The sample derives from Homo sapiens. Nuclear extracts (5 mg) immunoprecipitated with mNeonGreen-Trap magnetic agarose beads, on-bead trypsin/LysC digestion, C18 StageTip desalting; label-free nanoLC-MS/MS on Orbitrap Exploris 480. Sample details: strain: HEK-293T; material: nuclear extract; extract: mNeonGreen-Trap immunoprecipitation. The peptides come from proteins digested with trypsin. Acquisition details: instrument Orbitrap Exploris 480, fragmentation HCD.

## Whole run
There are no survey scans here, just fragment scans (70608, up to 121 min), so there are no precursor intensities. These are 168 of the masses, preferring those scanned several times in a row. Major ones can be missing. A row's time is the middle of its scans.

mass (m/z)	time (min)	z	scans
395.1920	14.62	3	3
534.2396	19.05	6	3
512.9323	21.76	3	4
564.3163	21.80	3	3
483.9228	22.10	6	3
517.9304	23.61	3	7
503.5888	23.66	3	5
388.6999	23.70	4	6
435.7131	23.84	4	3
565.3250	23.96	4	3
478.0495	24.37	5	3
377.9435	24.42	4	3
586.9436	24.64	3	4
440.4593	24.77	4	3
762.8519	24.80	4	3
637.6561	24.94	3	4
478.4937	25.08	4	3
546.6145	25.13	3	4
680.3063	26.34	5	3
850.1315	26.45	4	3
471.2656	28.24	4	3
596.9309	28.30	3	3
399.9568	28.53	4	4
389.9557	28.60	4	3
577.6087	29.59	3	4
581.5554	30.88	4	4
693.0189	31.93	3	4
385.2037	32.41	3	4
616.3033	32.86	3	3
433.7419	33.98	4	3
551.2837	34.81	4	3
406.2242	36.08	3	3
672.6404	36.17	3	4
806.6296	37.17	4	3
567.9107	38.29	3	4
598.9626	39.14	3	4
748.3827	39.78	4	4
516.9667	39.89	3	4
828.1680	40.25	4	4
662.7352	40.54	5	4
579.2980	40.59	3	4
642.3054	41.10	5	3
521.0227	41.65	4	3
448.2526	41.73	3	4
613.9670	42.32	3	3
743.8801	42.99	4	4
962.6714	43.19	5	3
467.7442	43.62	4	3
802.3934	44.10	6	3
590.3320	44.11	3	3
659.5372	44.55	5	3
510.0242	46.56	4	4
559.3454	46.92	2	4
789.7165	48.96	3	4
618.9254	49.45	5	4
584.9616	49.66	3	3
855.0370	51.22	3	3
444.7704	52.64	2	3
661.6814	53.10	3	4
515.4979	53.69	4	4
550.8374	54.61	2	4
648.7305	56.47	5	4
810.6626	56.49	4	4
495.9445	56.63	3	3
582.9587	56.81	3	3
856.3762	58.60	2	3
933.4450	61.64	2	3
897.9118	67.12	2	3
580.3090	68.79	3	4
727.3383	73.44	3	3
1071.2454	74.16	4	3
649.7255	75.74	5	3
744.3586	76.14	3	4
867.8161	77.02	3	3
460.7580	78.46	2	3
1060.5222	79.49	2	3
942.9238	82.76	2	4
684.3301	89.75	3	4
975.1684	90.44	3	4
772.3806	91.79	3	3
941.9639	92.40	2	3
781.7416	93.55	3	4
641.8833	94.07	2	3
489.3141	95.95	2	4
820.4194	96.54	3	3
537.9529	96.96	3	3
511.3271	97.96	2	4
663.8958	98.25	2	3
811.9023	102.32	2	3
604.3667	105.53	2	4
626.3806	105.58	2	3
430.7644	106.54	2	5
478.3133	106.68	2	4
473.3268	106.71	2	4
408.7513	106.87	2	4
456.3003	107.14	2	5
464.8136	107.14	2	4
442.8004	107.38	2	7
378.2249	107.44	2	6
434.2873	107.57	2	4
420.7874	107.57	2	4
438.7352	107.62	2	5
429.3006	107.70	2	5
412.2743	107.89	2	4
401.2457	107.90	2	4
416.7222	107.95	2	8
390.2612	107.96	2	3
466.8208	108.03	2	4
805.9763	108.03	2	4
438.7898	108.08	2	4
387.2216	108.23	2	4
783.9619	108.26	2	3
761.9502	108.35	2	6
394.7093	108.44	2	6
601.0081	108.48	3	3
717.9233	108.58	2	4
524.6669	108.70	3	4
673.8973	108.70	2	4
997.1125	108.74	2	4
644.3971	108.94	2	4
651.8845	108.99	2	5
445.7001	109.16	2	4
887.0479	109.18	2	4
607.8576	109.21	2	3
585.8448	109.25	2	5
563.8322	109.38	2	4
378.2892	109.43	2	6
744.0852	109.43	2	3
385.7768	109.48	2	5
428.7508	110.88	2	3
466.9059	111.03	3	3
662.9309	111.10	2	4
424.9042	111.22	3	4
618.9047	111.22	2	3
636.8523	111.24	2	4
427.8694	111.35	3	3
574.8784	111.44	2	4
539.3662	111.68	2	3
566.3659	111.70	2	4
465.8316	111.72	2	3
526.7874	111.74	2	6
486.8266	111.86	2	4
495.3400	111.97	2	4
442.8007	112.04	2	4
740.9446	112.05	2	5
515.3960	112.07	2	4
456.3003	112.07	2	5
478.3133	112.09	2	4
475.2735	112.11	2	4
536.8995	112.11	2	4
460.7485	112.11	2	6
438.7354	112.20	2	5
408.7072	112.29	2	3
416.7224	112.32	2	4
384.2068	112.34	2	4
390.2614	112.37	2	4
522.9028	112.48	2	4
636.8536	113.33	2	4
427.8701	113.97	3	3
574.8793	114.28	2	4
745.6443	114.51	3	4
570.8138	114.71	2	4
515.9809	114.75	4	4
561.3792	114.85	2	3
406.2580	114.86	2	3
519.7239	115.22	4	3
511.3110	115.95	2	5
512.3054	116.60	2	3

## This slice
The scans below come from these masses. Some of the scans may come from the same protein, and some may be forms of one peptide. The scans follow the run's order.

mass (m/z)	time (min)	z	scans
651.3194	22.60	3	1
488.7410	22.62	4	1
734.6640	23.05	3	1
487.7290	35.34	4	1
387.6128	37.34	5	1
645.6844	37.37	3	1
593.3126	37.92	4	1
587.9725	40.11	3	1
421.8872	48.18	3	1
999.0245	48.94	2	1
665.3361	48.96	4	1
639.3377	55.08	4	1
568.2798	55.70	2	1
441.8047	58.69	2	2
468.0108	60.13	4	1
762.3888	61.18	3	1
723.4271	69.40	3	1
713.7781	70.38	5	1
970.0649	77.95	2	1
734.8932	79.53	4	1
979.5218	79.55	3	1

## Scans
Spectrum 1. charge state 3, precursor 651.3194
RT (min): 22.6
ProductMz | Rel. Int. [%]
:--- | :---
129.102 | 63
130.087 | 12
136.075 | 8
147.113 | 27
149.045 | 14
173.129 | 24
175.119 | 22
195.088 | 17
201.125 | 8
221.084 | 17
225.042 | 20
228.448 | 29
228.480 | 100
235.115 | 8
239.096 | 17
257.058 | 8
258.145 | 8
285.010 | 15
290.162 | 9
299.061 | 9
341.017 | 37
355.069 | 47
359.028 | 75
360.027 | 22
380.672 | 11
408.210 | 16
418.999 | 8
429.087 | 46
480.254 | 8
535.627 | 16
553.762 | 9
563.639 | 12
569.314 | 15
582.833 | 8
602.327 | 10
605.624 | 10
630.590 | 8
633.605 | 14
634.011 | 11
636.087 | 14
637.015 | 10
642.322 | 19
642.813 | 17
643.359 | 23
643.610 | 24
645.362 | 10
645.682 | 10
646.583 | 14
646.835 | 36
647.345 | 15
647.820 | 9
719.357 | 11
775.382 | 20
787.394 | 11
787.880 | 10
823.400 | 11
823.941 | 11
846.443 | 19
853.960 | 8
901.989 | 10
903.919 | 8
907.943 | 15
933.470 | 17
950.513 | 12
Suggested sequence: HGLAHDEMKSPREPGYK 90%
Interpreted peaks:
| m/z | ion |
|---|---|
| 147.113 | y_1 |
| 846.443 | y_7 |
| 933.470 | y_8 |
| 907.943 | y_16++ |
| 195.088 | b_2 |
| 380.672 | b_7++ |
| 553.762 | b_10++ |
| 129.102 | y_1-H2O |
| 130.087 | y_1-NH3 |
| 290.162 | b_3-H2O |
| 136.075 | imm(Y) |

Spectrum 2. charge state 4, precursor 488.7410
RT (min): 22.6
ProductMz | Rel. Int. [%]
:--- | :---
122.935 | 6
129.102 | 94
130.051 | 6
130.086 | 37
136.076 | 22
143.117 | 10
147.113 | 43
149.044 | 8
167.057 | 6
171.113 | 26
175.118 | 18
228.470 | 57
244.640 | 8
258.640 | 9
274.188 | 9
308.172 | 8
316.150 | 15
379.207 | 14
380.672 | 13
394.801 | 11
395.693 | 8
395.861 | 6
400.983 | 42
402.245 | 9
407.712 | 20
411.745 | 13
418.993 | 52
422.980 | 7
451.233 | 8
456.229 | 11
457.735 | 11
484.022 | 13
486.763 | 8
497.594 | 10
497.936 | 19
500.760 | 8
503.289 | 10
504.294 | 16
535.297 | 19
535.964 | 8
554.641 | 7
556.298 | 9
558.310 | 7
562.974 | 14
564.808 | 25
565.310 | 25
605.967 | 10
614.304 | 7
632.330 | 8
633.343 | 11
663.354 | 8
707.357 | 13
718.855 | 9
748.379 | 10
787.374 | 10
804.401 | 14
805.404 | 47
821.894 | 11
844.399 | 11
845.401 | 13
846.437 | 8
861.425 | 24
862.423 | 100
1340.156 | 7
The same neutral mass as scan 1, at another charge and at about the same time. Shared peaks include scan 1's b_7++, y_1 and y_7.
Suggested sequence: HGLAHDEMKSPREPGYK 99%
Interpreted peaks:
| m/z | ion |
|---|---|
| 147.113 | y_1 |
| 846.437 | y_7 |
| 718.855 | y_12++ |
| 787.374 | y_13++ |
| 308.172 | b_3 |
| 379.207 | b_4 |
| 258.640 | b_5++ |
| 316.150 | b_6++ |
| 380.672 | b_7++ |
| 821.894 | b_15++ |
| 129.102 | y_1-H2O |
| 130.086 | y_1-NH3 |
| 136.076 | imm(Y) |

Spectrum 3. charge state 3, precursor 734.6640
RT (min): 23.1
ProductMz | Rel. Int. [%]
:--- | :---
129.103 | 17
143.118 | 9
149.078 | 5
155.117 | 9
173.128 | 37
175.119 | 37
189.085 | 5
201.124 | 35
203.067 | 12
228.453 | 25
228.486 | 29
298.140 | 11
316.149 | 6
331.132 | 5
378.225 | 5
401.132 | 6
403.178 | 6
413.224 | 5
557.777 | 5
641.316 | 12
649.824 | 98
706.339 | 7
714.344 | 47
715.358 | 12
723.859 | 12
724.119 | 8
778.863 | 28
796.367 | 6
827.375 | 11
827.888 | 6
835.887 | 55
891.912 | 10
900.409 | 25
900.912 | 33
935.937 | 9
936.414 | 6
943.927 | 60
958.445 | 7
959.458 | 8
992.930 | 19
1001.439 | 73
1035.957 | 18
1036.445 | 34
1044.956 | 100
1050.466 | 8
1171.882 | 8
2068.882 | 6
Suggested sequence: LSDSENEEPSRGQMTQTHR 99%
Interpreted peaks:
| m/z | ion |
|---|---|
| 175.119 | y_1 |
| 413.224 | y_3 |
| 958.445 | y_8 |
| 557.777 | y_9++ |
| 649.824 | y_11++ |
| 714.344 | y_12++ |
| 778.863 | y_13++ |
| 835.887 | y_14++ |
| 900.409 | y_15++ |
| 943.927 | y_16++ |
| 1001.439 | y_17++ |
| 1044.956 | y_18++ |
| 201.124 | b_2 |
| 316.149 | b_3 |
| 403.178 | b_4 |
| 641.316 | y_11-NH3++ |
| 827.375 | y_14-NH3++ |
| 992.930 | y_17-NH3++ |
| 1035.957 | y_18-H2O++ |
| 1036.445 | y_18-NH3++ |
| 298.140 | b_3-H2O |
| 173.128 | a_2 |
| 203.067 | internal SD |
| 900.912 | y_15++ iso1 |

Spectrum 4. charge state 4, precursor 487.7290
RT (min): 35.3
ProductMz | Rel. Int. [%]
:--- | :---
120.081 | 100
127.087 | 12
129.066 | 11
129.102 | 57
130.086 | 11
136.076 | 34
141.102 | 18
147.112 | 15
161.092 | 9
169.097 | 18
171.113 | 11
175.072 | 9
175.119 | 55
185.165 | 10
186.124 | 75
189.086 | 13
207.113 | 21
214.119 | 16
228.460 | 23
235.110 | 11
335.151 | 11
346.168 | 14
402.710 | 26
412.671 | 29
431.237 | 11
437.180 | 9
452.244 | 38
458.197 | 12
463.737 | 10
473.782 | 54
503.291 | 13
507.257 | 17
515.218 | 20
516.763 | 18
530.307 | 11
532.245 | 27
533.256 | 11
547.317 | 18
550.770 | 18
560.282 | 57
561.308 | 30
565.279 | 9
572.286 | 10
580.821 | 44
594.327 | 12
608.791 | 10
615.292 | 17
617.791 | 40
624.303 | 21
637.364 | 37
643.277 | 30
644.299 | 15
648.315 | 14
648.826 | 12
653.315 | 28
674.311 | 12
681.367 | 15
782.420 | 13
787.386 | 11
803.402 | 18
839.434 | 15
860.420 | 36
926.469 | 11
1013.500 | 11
Suggested sequence: ARDDGQADSEVLGECARR 99%
Interpreted peaks:
| m/z | ion |
|---|---|
| 175.119 | y_1 |
| 346.168 | y_6++ |
| 402.710 | y_7++ |
| 452.244 | y_8++ |
| 516.763 | y_9++ |
| 560.282 | y_10++ |
| 617.791 | y_11++ |
| 653.315 | y_12++ |
| 458.197 | b_4 |
| 515.218 | b_5 |
| 643.277 | b_6 |
| 674.311 | y_6-NH3 |
| 787.386 | y_7-NH3 |
| 608.791 | y_11-H2O++ |
| 644.299 | y_12-H2O++ |
Likely also present: NVFSSSGTSFSGRK, 3+, precursor 487.58. Ions: y_1 147.112, b_2 214.119, y_6 681.367, y_8 839.434, y_9 926.469, y_10 1013.500

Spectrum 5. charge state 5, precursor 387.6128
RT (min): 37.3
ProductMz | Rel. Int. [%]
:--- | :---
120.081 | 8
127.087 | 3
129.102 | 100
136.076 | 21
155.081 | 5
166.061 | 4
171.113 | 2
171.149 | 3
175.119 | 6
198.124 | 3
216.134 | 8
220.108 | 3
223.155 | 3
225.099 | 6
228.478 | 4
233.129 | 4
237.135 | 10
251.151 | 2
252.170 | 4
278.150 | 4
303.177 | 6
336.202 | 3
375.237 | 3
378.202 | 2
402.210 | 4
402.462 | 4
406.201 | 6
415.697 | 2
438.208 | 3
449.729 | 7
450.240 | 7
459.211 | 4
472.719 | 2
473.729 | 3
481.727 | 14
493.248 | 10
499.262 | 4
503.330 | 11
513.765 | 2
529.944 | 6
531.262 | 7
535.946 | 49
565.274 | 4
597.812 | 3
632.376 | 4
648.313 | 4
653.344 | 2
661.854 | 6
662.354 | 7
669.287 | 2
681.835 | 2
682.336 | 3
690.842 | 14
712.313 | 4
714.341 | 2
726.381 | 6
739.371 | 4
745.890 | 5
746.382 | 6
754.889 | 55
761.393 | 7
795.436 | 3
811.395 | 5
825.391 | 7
Suggested sequence: LSKPGELREEYESLRK 90%
Interpreted peaks:
| m/z | ion |
|---|---|
| 503.330 | y_4 |
| 252.170 | y_4++ |
| 632.376 | y_5 |
| 795.436 | y_6 |
| 661.854 | y_10++ |
| 726.381 | y_11++ |
| 754.889 | y_12++ |
| 535.946 | y_13+++ |
| 129.102 | y_1-H2O |
| 653.344 | y_10-NH3++ |
| 745.890 | y_12-H2O++ |
| 746.382 | y_12-NH3++ |
| 136.076 | imm(Y) |
| 662.354 | y_10++ iso1 |
Likely also present: VVHIM[Oxidation]DFQR, 3+, precursor 387.53. Ions: y_1 175.119, y_2 303.177, b_3 336.202, y_4 565.274, y_5 712.313, y_6 825.391

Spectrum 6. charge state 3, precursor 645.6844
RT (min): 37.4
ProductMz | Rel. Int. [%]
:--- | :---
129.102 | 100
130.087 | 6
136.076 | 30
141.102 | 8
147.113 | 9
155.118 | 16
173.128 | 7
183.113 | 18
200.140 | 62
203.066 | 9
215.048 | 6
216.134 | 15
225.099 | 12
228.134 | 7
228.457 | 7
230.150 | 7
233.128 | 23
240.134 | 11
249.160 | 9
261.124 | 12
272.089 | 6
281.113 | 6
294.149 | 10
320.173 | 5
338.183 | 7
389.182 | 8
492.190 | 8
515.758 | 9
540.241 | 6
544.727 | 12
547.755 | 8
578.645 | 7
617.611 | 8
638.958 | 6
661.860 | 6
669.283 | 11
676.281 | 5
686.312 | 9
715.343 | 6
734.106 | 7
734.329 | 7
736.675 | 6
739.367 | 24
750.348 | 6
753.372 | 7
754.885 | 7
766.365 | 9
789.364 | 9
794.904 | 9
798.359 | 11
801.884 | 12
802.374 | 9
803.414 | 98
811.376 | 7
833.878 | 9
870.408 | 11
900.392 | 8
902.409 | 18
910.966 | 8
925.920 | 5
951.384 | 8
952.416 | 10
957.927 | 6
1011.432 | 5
Suggested sequence: LSKPGELREEYESLRK as its M+1 isotope 90%
Interpreted peaks:
| m/z | ion |
|---|---|
| 147.113 | y_1 |
| 661.860 | y_10++ |
| 754.885 | y_12++ |
| 803.414 | y_13++ |
| 578.645 | y_14+++ |
| 910.966 | y_15++ |
| 129.102 | y_1-H2O |
| 130.087 | y_1-NH3 |
| 200.140 | y_3-NH3++ |
| 794.904 | y_13-NH3++ |
| 183.113 | b_2-H2O |
| 173.128 | a_2 |
| 136.076 | imm(Y) |

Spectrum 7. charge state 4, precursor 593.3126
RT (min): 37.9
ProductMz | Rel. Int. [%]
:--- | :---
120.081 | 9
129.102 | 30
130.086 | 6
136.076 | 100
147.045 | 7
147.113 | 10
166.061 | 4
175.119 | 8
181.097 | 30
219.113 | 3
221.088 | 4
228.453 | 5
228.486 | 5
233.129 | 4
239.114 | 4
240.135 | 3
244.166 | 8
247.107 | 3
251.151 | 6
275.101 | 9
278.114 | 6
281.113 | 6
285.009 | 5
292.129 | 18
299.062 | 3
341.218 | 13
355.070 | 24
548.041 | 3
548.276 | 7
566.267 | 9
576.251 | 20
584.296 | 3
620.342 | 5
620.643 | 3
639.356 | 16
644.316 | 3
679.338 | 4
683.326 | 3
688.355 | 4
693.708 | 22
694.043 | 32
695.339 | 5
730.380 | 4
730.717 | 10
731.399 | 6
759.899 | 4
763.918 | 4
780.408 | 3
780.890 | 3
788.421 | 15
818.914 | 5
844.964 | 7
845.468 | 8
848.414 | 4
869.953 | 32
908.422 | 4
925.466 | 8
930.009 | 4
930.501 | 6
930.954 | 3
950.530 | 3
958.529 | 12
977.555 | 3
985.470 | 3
Suggested sequence: YQYGGLNSGRPVTPPRTANPPK 90%
Interpreted peaks:
| m/z | ion |
|---|---|
| 147.113 | y_1 |
| 244.166 | y_2 |
| 341.218 | y_3 |
| 977.555 | y_9 |
| 844.964 | y_16++ |
| 930.009 | y_18++ |
| 620.342 | y_18+++ |
| 958.529 | y_19++ |
| 639.356 | y_19+++ |
| 693.708 | y_20+++ |
| 292.129 | b_2 |
| 129.102 | y_1-H2O |
| 130.086 | y_1-NH3 |
| 275.101 | b_2-NH3 |
| 278.114 | internal YGG |
| 136.076 | imm(Y) |
| 694.043 | y_20+++ iso1 |
| 845.468 | y_16++ iso1 |

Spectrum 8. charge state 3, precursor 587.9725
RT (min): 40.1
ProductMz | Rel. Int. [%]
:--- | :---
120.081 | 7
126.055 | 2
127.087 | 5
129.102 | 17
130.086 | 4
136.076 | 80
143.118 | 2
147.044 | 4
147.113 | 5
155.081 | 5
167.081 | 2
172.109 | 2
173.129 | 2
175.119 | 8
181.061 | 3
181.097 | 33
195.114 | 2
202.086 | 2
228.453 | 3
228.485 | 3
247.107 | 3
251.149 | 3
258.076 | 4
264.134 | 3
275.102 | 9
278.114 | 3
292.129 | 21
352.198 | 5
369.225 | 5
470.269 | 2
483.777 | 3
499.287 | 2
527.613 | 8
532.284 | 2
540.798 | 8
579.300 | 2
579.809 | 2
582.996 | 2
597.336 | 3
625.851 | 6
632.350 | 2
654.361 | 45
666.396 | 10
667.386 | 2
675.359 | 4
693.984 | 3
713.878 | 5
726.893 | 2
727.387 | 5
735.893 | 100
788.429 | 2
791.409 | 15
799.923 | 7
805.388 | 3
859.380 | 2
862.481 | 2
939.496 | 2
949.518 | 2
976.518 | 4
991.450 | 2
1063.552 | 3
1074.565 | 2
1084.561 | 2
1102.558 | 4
Compared with scan 7, the neutral mass is about 608.33 Da lighter. The peaks in common include that scan's b_2. Shifted by that mass, divided by the ion's charge: that scan's y_9 to 369.225 (y_3 here), y_16++ to 540.798 (y_10++ here), y_18++ to 625.851 (y_12++ here), y_19++ to 654.361 (y_13++ here).
Suggested sequence: YQYGGLNSGRPVTPPR 99%
Interpreted peaks:
| m/z | ion |
|---|---|
| 175.119 | y_1 |
| 369.225 | y_3 |
| 470.269 | y_4 |
| 666.396 | y_6 |
| 483.777 | y_9++ |
| 540.798 | y_10++ |
| 597.336 | y_11++ |
| 625.851 | y_12++ |
| 654.361 | y_13++ |
| 735.893 | y_14++ |
| 799.923 | y_15++ |
| 292.129 | b_2 |
| 352.198 | y_3-NH3 |
| 862.481 | y_8-NH3 |
| 949.518 | y_9-NH3 |
| 532.284 | y_10-NH3++ |
| 726.893 | y_14-H2O++ |
| 727.387 | y_14-NH3++ |
| 791.409 | y_15-NH3++ |
| 275.102 | b_2-NH3 |
| 264.134 | a_2 |
| 195.114 | internal PP |
| 278.114 | internal YGG |
| 136.076 | imm(Y) |

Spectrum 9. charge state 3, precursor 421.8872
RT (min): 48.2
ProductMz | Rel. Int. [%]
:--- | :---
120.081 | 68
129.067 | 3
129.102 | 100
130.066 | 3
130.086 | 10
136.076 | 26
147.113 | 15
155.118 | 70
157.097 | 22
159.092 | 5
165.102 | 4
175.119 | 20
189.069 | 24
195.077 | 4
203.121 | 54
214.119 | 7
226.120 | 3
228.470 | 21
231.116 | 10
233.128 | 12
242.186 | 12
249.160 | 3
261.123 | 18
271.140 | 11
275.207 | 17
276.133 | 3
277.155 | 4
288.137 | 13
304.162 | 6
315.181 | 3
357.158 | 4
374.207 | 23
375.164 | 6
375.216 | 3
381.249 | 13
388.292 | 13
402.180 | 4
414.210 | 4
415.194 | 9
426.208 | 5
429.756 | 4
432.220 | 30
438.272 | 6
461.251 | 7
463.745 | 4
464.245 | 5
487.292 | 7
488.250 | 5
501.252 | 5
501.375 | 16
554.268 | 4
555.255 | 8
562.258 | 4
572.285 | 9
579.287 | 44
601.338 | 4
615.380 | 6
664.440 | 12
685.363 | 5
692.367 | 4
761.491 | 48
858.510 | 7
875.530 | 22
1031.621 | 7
Suggested sequence: KWEQIFQER 99%
Interpreted peaks:
| m/z | ion |
|---|---|
| 175.119 | y_1 |
| 304.162 | y_2 |
| 432.220 | y_3 |
| 579.287 | y_4 |
| 692.367 | y_5 |
| 315.181 | b_2 |
| 572.285 | b_4 |
| 685.363 | b_5 |
| 414.210 | y_3-H2O |
| 415.194 | y_3-NH3 |
| 562.258 | y_4-NH3 |
| 426.208 | b_3-H2O |
| 554.268 | b_4-H2O |
| 555.255 | b_4-NH3 |
| 120.081 | imm(F) |
| 159.092 | imm(W) |
Likely also present: VMGVNPYILKK, 3+, precursor 421.25. Ions: y_1 147.113, b_2 231.116, y_2 275.207, b_3 288.137, y_3 388.292, b_5 501.252, y_4 501.375, y_5 664.440, y_6 761.491, y_7 875.530, y_9 1031.621

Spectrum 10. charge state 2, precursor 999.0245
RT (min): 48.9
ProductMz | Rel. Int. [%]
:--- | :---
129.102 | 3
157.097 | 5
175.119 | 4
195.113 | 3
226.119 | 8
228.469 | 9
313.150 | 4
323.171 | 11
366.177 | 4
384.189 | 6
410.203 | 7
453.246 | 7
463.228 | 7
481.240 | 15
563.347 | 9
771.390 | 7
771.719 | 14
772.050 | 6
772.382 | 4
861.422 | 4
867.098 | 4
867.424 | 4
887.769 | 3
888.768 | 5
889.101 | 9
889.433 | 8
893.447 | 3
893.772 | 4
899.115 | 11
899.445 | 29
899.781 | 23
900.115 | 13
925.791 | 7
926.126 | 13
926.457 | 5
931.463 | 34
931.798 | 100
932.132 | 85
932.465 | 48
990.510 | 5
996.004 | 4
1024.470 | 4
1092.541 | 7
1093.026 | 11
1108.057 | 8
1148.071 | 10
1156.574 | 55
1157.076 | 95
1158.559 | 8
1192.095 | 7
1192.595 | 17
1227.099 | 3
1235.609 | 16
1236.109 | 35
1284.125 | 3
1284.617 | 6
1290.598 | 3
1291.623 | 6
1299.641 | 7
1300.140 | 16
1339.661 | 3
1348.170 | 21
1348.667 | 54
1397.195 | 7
Suggested sequence: LQQEEEDRQLALQLQR 60%
Interpreted peaks:
| m/z | ion |
|---|---|
| 175.119 | y_1 |
| 563.347 | y_9++ |
| 481.240 | b_4-H2O |
| 990.510 | precursor-NH3++ |

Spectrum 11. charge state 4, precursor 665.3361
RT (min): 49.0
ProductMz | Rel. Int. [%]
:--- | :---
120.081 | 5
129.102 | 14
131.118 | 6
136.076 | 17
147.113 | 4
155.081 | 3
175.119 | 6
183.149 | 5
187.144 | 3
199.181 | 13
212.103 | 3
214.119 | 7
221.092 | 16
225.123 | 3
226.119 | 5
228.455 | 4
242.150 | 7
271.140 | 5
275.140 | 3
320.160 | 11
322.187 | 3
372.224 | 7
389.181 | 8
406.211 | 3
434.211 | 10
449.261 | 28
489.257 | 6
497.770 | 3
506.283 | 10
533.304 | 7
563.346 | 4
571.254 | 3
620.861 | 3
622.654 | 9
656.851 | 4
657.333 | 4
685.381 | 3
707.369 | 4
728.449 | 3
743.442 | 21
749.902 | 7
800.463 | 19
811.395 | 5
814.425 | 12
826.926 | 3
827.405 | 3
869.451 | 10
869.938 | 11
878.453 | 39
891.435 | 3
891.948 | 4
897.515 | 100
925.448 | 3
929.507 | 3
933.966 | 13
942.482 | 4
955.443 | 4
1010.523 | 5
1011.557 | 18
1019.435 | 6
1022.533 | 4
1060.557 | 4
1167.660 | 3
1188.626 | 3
Suggested sequence: EM[Oxidation]EQKLQQEEEDRQLALQLQR 90%
Interpreted peaks:
| m/z | ion |
|---|---|
| 175.119 | y_1 |
| 728.449 | y_6 |
| 563.346 | y_9++ |
| 620.861 | y_10++ |
| 685.381 | y_11++ |
| 749.902 | y_12++ |
| 814.425 | y_13++ |
| 878.453 | y_14++ |
| 942.482 | y_15++ |
| 869.451 | y_14-H2O++ |
| 869.938 | y_14-NH3++ |
| 933.966 | y_15-NH3++ |
Likely also present: YGVNPGPIVGTTR, 2+, precursor 665.86. Ions: b_2 221.092, b_3 320.160, y_5 533.304, y_7 743.442, y_8 800.463, y_9 897.515, y_10 1011.557

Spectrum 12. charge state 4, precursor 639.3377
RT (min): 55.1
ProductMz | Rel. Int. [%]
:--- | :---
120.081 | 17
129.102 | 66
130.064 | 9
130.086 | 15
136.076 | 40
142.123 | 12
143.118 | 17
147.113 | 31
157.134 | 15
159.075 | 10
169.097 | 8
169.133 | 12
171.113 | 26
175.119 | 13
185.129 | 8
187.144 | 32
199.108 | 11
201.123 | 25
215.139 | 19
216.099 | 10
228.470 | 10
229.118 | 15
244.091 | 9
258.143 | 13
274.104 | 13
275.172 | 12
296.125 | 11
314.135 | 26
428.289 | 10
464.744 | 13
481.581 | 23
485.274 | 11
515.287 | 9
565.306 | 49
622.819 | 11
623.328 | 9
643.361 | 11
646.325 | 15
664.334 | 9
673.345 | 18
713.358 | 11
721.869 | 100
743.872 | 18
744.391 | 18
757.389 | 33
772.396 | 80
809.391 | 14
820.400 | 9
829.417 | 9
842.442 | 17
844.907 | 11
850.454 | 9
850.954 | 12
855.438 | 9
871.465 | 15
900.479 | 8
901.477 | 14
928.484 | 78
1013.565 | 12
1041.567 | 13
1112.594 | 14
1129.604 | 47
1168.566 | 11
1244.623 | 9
Suggested sequence: LRQTSGEVGLAPTDPVLREMEQK 99%
Interpreted peaks:
| m/z | ion |
|---|---|
| 147.113 | y_1 |
| 275.172 | y_2 |
| 820.400 | y_6 |
| 1129.604 | y_9 |
| 565.306 | y_9++ |
| 1244.623 | y_10 |
| 622.819 | y_10++ |
| 673.345 | y_11++ |
| 721.869 | y_12++ |
| 481.581 | y_12+++ |
| 757.389 | y_13++ |
| 842.442 | y_15++ |
| 772.396 | b_7 |
| 871.465 | b_8 |
| 928.484 | b_9 |
| 464.744 | b_9++ |
| 1041.567 | b_10 |
| 1112.594 | b_11 |
| 129.102 | y_1-H2O |
| 130.086 | y_1-NH3 |
| 258.143 | y_2-NH3 |
| 664.334 | y_11-H2O++ |
| 143.118 | internal GL-CO |
| 157.134 | internal LA-CO |
| 169.097 | internal AP |
| 171.113 | internal GL |
| 185.129 | internal LA |
| 199.108 | internal PT |
| 201.123 | internal EV-CO |
| 229.118 | internal EV |
| 274.104 | internal SGE |
| 296.125 | internal PTD-H2O |
| 314.135 | internal PTD |

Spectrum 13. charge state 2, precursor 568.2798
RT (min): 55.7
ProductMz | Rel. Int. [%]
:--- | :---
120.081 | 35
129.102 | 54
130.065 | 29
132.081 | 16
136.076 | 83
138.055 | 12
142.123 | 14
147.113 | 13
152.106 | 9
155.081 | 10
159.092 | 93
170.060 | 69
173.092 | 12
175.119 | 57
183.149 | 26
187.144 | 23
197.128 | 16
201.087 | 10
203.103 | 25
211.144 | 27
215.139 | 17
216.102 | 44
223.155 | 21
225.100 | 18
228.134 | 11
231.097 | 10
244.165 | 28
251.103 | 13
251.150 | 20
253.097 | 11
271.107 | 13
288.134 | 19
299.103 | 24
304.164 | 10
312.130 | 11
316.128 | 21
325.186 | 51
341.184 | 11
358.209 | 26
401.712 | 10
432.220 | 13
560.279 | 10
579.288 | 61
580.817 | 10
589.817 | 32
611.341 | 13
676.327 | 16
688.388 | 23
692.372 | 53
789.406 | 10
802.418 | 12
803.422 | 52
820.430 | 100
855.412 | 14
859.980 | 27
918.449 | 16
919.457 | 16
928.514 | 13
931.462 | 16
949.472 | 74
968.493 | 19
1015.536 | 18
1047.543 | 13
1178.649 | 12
Compared with scan 9, this peptide measures about 128.09 Da lighter. The peaks in common include that scan's y_1, y_2, y_3, y_4 and y_5.
Suggested sequence: WEQIFQER 99%
Interpreted peaks:
| m/z | ion |
|---|---|
| 175.119 | y_1 |
| 304.164 | y_2 |
| 432.220 | y_3 |
| 579.288 | y_4 |
| 692.372 | y_5 |
| 820.430 | y_6 |
| 949.472 | y_7 |
| 316.128 | b_2 |
| 802.418 | y_6-H2O |
| 401.712 | y_6-H2O++ |
| 931.462 | y_7-H2O |
| 288.134 | a_2 |
| 120.081 | imm(F) |
| 159.092 | imm(W) |

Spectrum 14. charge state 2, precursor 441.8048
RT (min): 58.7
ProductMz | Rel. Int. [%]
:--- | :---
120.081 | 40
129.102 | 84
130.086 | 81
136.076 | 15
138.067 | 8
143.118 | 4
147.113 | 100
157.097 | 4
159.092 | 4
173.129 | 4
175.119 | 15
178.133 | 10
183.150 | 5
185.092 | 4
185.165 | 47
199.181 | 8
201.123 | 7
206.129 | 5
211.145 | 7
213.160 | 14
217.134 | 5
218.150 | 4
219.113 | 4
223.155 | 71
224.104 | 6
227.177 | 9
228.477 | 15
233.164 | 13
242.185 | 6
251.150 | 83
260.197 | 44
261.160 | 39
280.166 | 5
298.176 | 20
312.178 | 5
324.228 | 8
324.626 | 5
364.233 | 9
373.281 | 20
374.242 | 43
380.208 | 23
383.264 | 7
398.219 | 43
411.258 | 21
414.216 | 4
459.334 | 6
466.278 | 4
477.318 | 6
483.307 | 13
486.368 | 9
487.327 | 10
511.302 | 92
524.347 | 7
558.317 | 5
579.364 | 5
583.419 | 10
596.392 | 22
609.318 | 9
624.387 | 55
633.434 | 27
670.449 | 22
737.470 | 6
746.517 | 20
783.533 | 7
Suggested sequence: VLSPLIIK 99%
Interpreted peaks:
| m/z | ion |
|---|---|
| 147.113 | y_1 |
| 260.197 | y_2 |
| 373.281 | y_3 |
| 486.368 | y_4 |
| 583.419 | y_5 |
| 670.449 | y_6 |
| 783.533 | y_7 |
| 213.160 | b_2 |
| 129.102 | y_1-H2O |
| 130.086 | y_1-NH3 |
| 242.185 | y_2-H2O |
| 383.264 | y_7-H2O++ |
| 185.165 | a_2 |
| 280.166 | internal LSP-H2O |
| 298.176 | internal LSP |
| 324.228 | internal PLI |
| 411.258 | internal LSPL |

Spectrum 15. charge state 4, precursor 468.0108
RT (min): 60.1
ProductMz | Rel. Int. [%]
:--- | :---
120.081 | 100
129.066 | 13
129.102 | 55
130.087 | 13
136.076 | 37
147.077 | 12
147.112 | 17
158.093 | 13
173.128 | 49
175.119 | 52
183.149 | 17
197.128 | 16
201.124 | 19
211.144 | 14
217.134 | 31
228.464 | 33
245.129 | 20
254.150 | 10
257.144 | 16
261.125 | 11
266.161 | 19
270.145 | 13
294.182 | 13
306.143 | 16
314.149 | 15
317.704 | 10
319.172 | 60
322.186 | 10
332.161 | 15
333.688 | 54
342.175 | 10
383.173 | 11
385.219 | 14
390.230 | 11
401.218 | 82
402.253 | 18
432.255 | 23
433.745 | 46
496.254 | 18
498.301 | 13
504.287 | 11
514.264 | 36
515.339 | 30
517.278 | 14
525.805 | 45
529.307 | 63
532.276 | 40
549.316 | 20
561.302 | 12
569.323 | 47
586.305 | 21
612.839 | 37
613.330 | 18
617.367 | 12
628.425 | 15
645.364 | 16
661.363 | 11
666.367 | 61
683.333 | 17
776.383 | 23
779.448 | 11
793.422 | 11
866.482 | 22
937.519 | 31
Suggested sequence: LPFSSLSSLASLHKPER 99%
Interpreted peaks:
| m/z | ion |
|---|---|
| 175.119 | y_1 |
| 401.218 | y_3 |
| 529.307 | y_4 |
| 666.367 | y_5 |
| 333.688 | y_5++ |
| 779.448 | y_6 |
| 390.230 | y_6++ |
| 866.482 | y_7 |
| 433.745 | y_7++ |
| 937.519 | y_8 |
| 525.805 | y_9++ |
| 569.323 | y_10++ |
| 612.839 | y_11++ |
| 211.144 | b_2 |
| 532.276 | b_5 |
| 645.364 | b_6 |
| 158.093 | y_1-NH3 |
| 514.264 | b_5-H2O |
| 183.149 | a_2 |
| 617.367 | a_6 |
| 173.128 | internal SL-CO |
| 201.124 | internal SL |
| 217.134 | internal PF-CO |
| 245.129 | internal PF |
| 266.161 | internal HK |
| 314.149 | internal PFS-H2O |
| 332.161 | internal PFS |
| 120.081 | imm(F) |
Likely also present: LRDLYDKFEEELGSR, 4+, precursor 468.24. Ions: y_3 319.172, b_3 385.219, y_4 432.255, b_4 498.301, y_5 561.302, b_5 661.363

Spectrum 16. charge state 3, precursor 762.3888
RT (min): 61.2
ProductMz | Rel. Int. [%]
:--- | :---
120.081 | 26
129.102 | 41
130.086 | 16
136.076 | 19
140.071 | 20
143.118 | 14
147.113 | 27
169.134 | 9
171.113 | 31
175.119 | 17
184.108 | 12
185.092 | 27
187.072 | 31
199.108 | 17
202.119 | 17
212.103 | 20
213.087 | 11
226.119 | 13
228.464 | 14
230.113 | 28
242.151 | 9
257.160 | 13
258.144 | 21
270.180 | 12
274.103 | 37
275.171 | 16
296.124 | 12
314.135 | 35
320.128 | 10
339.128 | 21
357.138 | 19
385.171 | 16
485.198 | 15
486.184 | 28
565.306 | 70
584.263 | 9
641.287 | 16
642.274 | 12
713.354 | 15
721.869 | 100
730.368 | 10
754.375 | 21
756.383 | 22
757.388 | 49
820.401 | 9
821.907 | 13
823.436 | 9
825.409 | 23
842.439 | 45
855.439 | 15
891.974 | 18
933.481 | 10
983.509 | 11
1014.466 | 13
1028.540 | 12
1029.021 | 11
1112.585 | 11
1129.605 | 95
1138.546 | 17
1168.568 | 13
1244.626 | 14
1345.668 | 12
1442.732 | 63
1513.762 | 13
Against scan 12, this peptide measures about 269.18 Da lighter. Recurring here: that scan's y_2, y_6, y_9, y_9++, y_10, y_12++, y_13++ and y_15++.
Suggested sequence: QTSGEVGLAPTDPVLREMEQK 99%
Interpreted peaks:
| m/z | ion |
|---|---|
| 147.113 | y_1 |
| 275.171 | y_2 |
| 820.401 | y_6 |
| 933.481 | y_7 |
| 1129.605 | y_9 |
| 565.306 | y_9++ |
| 1244.626 | y_10 |
| 1345.668 | y_11 |
| 1442.732 | y_12 |
| 721.869 | y_12++ |
| 1513.762 | y_13 |
| 757.388 | y_13++ |
| 842.439 | y_15++ |
| 891.974 | y_16++ |
| 230.113 | b_2 |
| 129.102 | y_1-H2O |
| 130.086 | y_1-NH3 |
| 257.160 | y_2-H2O |
| 258.144 | y_2-NH3 |
| 1112.585 | y_9-NH3 |
| 713.354 | y_12-NH3++ |
| 212.103 | b_2-H2O |
| 213.087 | b_2-NH3 |
| 357.138 | b_4-NH3 |
| 485.198 | b_5-H2O |
| 486.184 | b_5-NH3 |
| 584.263 | b_6-H2O |
| 641.287 | b_7-H2O |
| 642.274 | b_7-NH3 |
| 754.375 | b_8-H2O |
| 825.409 | b_9-H2O |
| 1138.546 | b_12-H2O |
| 202.119 | a_2 |
| 756.383 | precursor-H2O+++ |
| 143.118 | internal GL-CO |
| 171.113 | internal GL |
| 187.072 | internal GE |
| 199.108 | internal PT |
| 242.151 | internal GLA |
| 270.180 | internal VGL |
| 274.103 | internal SGE |
| 296.124 | internal PTD-H2O |
| 314.135 | internal PTD |
| 385.171 | internal APTD |

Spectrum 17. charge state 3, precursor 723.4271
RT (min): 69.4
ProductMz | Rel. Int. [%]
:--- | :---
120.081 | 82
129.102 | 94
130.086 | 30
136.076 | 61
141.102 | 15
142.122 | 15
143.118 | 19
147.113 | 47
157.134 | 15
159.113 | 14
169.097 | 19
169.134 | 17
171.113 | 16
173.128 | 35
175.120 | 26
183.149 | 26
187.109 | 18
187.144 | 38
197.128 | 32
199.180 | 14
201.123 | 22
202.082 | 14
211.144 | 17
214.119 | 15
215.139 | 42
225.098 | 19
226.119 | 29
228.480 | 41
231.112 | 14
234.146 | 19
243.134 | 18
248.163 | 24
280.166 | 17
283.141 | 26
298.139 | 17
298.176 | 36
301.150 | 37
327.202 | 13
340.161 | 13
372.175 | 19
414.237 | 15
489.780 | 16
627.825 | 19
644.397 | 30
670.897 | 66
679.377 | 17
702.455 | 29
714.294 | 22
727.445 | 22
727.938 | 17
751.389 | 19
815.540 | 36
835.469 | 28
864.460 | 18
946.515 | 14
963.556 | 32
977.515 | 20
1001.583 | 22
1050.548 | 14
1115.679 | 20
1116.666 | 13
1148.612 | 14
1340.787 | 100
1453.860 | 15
Suggested sequence: ITTVNSVLPQNSVLGGVLKTK 90%
Interpreted peaks:
| m/z | ion |
|---|---|
| 147.113 | y_1 |
| 248.163 | y_2 |
| 702.455 | y_7 |
| 815.540 | y_8 |
| 1115.679 | y_11 |
| 1340.787 | y_13 |
| 670.897 | y_13++ |
| 1453.860 | y_14 |
| 727.445 | y_14++ |
| 215.139 | b_2 |
| 129.102 | y_1-H2O |
| 130.086 | y_1-NH3 |
| 197.128 | b_2-H2O |
| 298.176 | b_3-H2O |
| 187.144 | a_2 |
| 214.119 | internal GGV |
| 283.141 | internal VNS-H2O |
| 301.150 | internal VNS |
| 327.202 | internal VLGG |
| 340.161 | internal PQN |
| 414.237 | internal NSVL |

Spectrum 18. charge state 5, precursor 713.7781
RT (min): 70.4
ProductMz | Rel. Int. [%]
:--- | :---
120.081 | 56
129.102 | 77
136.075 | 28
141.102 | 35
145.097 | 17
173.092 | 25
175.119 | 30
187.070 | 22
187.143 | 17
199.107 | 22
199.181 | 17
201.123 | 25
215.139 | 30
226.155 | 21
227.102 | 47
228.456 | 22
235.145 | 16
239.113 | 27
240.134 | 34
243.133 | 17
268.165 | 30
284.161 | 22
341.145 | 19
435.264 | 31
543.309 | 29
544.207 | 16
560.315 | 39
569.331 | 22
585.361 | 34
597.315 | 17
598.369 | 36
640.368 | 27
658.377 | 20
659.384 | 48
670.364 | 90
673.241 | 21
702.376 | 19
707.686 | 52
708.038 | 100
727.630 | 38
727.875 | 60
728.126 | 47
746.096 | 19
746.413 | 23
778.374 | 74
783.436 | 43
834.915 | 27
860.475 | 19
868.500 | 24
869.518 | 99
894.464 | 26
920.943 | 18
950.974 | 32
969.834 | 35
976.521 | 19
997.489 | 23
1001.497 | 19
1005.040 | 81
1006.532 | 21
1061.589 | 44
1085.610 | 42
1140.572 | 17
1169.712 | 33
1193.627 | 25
Suggested sequence: ATLTSLAPEMGEELLGSEGIHSSKEKPLVAVNTR 90%
Interpreted peaks:
| m/z | ion |
|---|---|
| 175.119 | y_1 |
| 560.315 | y_5 |
| 659.384 | y_6 |
| 869.518 | y_8 |
| 435.264 | y_8++ |
| 783.436 | y_14++ |
| 868.500 | y_16++ |
| 976.521 | y_18++ |
| 1005.040 | y_19++ |
| 670.364 | y_19+++ |
| 1061.589 | y_20++ |
| 894.464 | y_25+++ |
| 969.834 | y_27+++ |
| 173.092 | b_2 |
| 658.377 | b_7 |
| 268.165 | b_3-H2O |
| 569.331 | b_6-H2O |
| 640.368 | b_7-H2O |
| 145.097 | a_2 |
| 544.207 | internal PEMGE |

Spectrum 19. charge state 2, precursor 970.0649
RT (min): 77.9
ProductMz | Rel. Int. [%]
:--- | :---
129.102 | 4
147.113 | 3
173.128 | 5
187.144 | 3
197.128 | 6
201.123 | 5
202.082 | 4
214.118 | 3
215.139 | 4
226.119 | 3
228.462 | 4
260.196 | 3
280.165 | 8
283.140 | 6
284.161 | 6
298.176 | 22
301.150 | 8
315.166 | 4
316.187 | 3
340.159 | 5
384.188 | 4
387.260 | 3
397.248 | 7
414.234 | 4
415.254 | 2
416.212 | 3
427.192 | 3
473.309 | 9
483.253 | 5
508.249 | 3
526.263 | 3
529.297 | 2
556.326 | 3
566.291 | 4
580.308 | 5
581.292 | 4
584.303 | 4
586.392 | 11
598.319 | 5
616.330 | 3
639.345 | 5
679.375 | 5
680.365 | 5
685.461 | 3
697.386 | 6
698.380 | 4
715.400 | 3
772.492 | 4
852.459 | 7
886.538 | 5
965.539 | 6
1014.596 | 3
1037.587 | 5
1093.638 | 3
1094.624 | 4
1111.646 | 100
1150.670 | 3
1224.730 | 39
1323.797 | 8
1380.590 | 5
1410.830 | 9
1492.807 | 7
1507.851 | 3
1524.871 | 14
Compared with scan 17, this peptide measures about 229.14 Da lighter. Recurring here: that scan's b_2 and y_1. Moved by the same mass, divided by the ion's charge: that scan's y_7 to 473.309 (y_5 here), y_8 to 586.392 (y_6 here), y_11 to 886.538 (y_9 here), y_13 to 1111.646 (y_11 here), y_13++ to 556.326 (y_11++ here).
Suggested sequence: ITTVNSVLPQNSVLGGVLK 99%
Interpreted peaks:
| m/z | ion |
|---|---|
| 147.113 | y_1 |
| 260.196 | y_2 |
| 473.309 | y_5 |
| 586.392 | y_6 |
| 685.461 | y_7 |
| 772.492 | y_8 |
| 886.538 | y_9 |
| 1014.596 | y_10 |
| 1111.646 | y_11 |
| 556.326 | y_11++ |
| 1224.730 | y_12 |
| 1323.797 | y_13 |
| 1410.830 | y_14 |
| 1524.871 | y_15 |
| 215.139 | b_2 |
| 316.187 | b_3 |
| 415.254 | b_4 |
| 529.297 | b_5 |
| 616.330 | b_6 |
| 715.400 | b_7 |
| 129.102 | y_1-H2O |
| 1093.638 | y_11-H2O |
| 1094.624 | y_11-NH3 |
| 1507.851 | y_15-NH3 |
| 197.128 | b_2-H2O |
| 298.176 | b_3-H2O |
| 397.248 | b_4-H2O |
| 598.319 | b_6-H2O |
| 697.386 | b_7-H2O |
| 187.144 | a_2 |
| 387.260 | a_4 |
| 173.128 | internal TV-CO |
| 201.123 | internal TV |
| 202.082 | internal NS |
| 214.118 | internal VN |
| 226.119 | internal PQ |
| 283.140 | internal VNS-H2O |
| 301.150 | internal VNS |
| 315.166 | internal TVN |
| 340.159 | internal PQN |
| 414.234 | internal NSVL |
| 416.212 | internal TTVN |
| 427.192 | internal PQNS |
| 526.263 | internal PQNSV |
| 639.345 | internal PQNSVL |

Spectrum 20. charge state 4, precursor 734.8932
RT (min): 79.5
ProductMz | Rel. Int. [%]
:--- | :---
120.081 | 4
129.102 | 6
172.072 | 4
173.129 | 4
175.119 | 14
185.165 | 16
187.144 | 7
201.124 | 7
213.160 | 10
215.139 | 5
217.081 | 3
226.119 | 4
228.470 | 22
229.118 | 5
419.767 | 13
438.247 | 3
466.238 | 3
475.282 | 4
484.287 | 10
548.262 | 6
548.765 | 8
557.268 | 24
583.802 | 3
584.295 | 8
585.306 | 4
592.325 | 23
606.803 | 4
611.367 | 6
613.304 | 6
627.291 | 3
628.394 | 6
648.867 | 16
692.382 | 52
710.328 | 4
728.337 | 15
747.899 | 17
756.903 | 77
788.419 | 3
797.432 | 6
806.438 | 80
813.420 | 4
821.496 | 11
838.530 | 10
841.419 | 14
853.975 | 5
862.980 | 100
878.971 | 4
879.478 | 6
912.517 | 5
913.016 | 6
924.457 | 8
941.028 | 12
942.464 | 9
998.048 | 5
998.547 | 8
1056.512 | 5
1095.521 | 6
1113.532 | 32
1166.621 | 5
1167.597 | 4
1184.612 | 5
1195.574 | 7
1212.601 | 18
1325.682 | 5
Suggested sequence: TLNHFDLTNGVLVESLSEEPLPSLRR 99%
Interpreted peaks:
| m/z | ion |
|---|---|
| 175.119 | y_1 |
| 628.394 | y_5 |
| 838.530 | y_7 |
| 419.767 | y_7++ |
| 484.287 | y_8++ |
| 592.325 | y_10++ |
| 648.867 | y_11++ |
| 692.382 | y_12++ |
| 756.903 | y_13++ |
| 806.438 | y_14++ |
| 862.980 | y_15++ |
| 912.517 | y_16++ |
| 941.028 | y_17++ |
| 998.048 | y_18++ |
| 215.139 | b_2 |
| 466.238 | b_4 |
| 613.304 | b_5 |
| 728.337 | b_6 |
| 841.419 | b_7 |
| 942.464 | b_8 |
| 1056.512 | b_9 |
| 1113.532 | b_10 |
| 557.268 | b_10++ |
| 1212.601 | b_11 |
| 606.803 | b_11++ |
| 1325.682 | b_12 |
| 611.367 | y_5-NH3 |
| 821.496 | y_7-NH3 |
| 475.282 | y_8-H2O++ |
| 1166.621 | y_10-NH3 |
| 747.899 | y_13-H2O++ |
| 797.432 | y_14-H2O++ |
| 853.975 | y_15-H2O++ |
| 710.328 | b_6-H2O |
| 924.457 | b_8-H2O |
| 1095.521 | b_10-H2O |
| 548.262 | b_10-H2O++ |
| 1195.574 | b_11-NH3 |
| 187.144 | a_2 |
| 438.247 | a_4 |
| 813.420 | a_7 |
| 1184.612 | a_11 |
| 172.072 | internal NG |
| 173.129 | internal SL-CO |
| 185.165 | internal VL-CO |
| 201.124 | internal SL |
| 213.160 | internal VL |
| 217.081 | internal ES |
| 229.118 | internal DL |
| 120.081 | imm(F) |
| 548.765 | b_10-H2O++ iso1 |
| 913.016 | y_16++ iso1 |
| 998.547 | y_18++ iso1 |

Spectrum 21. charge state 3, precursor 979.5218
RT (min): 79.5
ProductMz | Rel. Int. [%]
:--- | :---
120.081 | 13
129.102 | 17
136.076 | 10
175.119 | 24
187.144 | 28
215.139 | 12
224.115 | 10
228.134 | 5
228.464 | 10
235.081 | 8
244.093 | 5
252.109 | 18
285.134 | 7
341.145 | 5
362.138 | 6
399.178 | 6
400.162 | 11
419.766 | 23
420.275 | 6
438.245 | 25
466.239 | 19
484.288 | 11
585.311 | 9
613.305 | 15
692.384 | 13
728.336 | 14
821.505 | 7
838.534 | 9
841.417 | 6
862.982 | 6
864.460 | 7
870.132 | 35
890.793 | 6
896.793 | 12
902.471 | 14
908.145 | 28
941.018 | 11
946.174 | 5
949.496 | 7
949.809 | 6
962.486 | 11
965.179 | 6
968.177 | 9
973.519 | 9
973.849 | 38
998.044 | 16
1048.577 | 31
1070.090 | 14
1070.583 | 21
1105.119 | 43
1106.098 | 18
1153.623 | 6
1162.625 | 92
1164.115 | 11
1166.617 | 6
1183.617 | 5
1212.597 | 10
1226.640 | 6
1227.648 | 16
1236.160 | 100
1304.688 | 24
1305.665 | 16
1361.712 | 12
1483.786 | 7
Same neutral mass as scan 20, in a different charge state and at about the same time. Shared peaks include scan 20's y_1, y_7, y_7++, y_8++, y_12++, y_15++, y_17++ and y_18++.
Suggested sequence: TLNHFDLTNGVLVESLSEEPLPSLRR 99%
Interpreted peaks:
| m/z | ion |
|---|---|
| 175.119 | y_1 |
| 838.534 | y_7 |
| 419.766 | y_7++ |
| 484.288 | y_8++ |
| 692.384 | y_12++ |
| 862.982 | y_15++ |
| 941.018 | y_17++ |
| 998.044 | y_18++ |
| 1048.577 | y_19++ |
| 1105.119 | y_20++ |
| 1162.625 | y_21++ |
| 1236.160 | y_22++ |
| 1304.688 | y_23++ |
| 870.132 | y_23+++ |
| 1361.712 | y_24++ |
| 908.145 | y_24+++ |
| 215.139 | b_2 |
| 466.239 | b_4 |
| 613.305 | b_5 |
| 728.336 | b_6 |
| 841.417 | b_7 |
| 1212.597 | b_11 |
| 821.505 | y_7-NH3 |
| 1166.617 | y_10-NH3 |
| 1153.623 | y_21-H2O++ |
| 1227.648 | y_22-NH3++ |
| 187.144 | a_2 |
| 438.245 | a_4 |
| 585.311 | a_5 |
| 973.519 | precursor-H2O+++ |
| 973.849 | precursor-NH3+++ |
| 224.115 | internal NH-CO |
| 228.134 | internal LN |
| 252.109 | internal NH |
| 285.134 | internal HF |
| 399.178 | internal NHF |
| 400.162 | internal HFD |
| 120.081 | imm(F) |

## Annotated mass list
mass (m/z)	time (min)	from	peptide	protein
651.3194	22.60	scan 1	HGLAHDEMKSPREPGYK	THRAP3
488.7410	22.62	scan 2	HGLAHDEMKSPREPGYK	THRAP3
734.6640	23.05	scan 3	LSDSENEEPSRGQMTQTHR	RNF169
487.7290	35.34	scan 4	ARDDGQADSEVLGECARR	RNF169
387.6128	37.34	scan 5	LSKPGELREEYESLRK	RNF169
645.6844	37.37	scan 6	LSKPGELREEYESLRK as its M+1 isotope	RNF169
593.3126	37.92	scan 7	YQYGGLNSGRPVTPPRTANPPK	PPP1CB
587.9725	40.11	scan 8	YQYGGLNSGRPVTPPR	PPP1CB
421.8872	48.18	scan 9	KWEQIFQER	RNF169
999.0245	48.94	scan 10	LQQEEEDRQLALQLQR (uncertain)	RNF169, if the peptide is right
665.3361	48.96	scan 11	EM[Oxidation]EQKLQQEEEDRQLALQLQR	RNF169
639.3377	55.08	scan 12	LRQTSGEVGLAPTDPVLREMEQK	RNF169
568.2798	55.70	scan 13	WEQIFQER	RNF169
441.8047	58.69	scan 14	VLSPLIIK	RNF169
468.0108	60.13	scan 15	LPFSSLSSLASLHKPER	RNF169
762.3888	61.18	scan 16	QTSGEVGLAPTDPVLREMEQK	RNF169
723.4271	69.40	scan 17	ITTVNSVLPQNSVLGGVLKTK	RNF169
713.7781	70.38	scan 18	ATLTSLAPEMGEELLGSEGIHSSKEKPLVAVNTR	RNF169
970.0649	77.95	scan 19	ITTVNSVLPQNSVLGGVLK	RNF169
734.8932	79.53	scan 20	TLNHFDLTNGVLVESLSEEPLPSLRR	RNF169
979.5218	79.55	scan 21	TLNHFDLTNGVLVESLSEEPLPSLRR	RNF169

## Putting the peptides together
- Scans 3, 4, 5, 6, 9, 11, 12, 13, 14, 15, 16, 17, 18, 19, 20 and 21: 14 peptides of E3 ubiquitin-protein ligase RNF169 (RNF169, Q8NCN4). These scans cover residues 118-135, 177-192, 246-264, 349-365, 401-408, 433-441, 450-483, 570-590, 595-620 and 640-678 of its 708 residues. Scan 10 may belong here too.
- Scans 7 and 8: 2 peptides of Serine/threonine-protein phosphatase PP1-beta catalytic subunit (PPP1CB, P62140). These scans cover residues 304-325 of its 327 residues.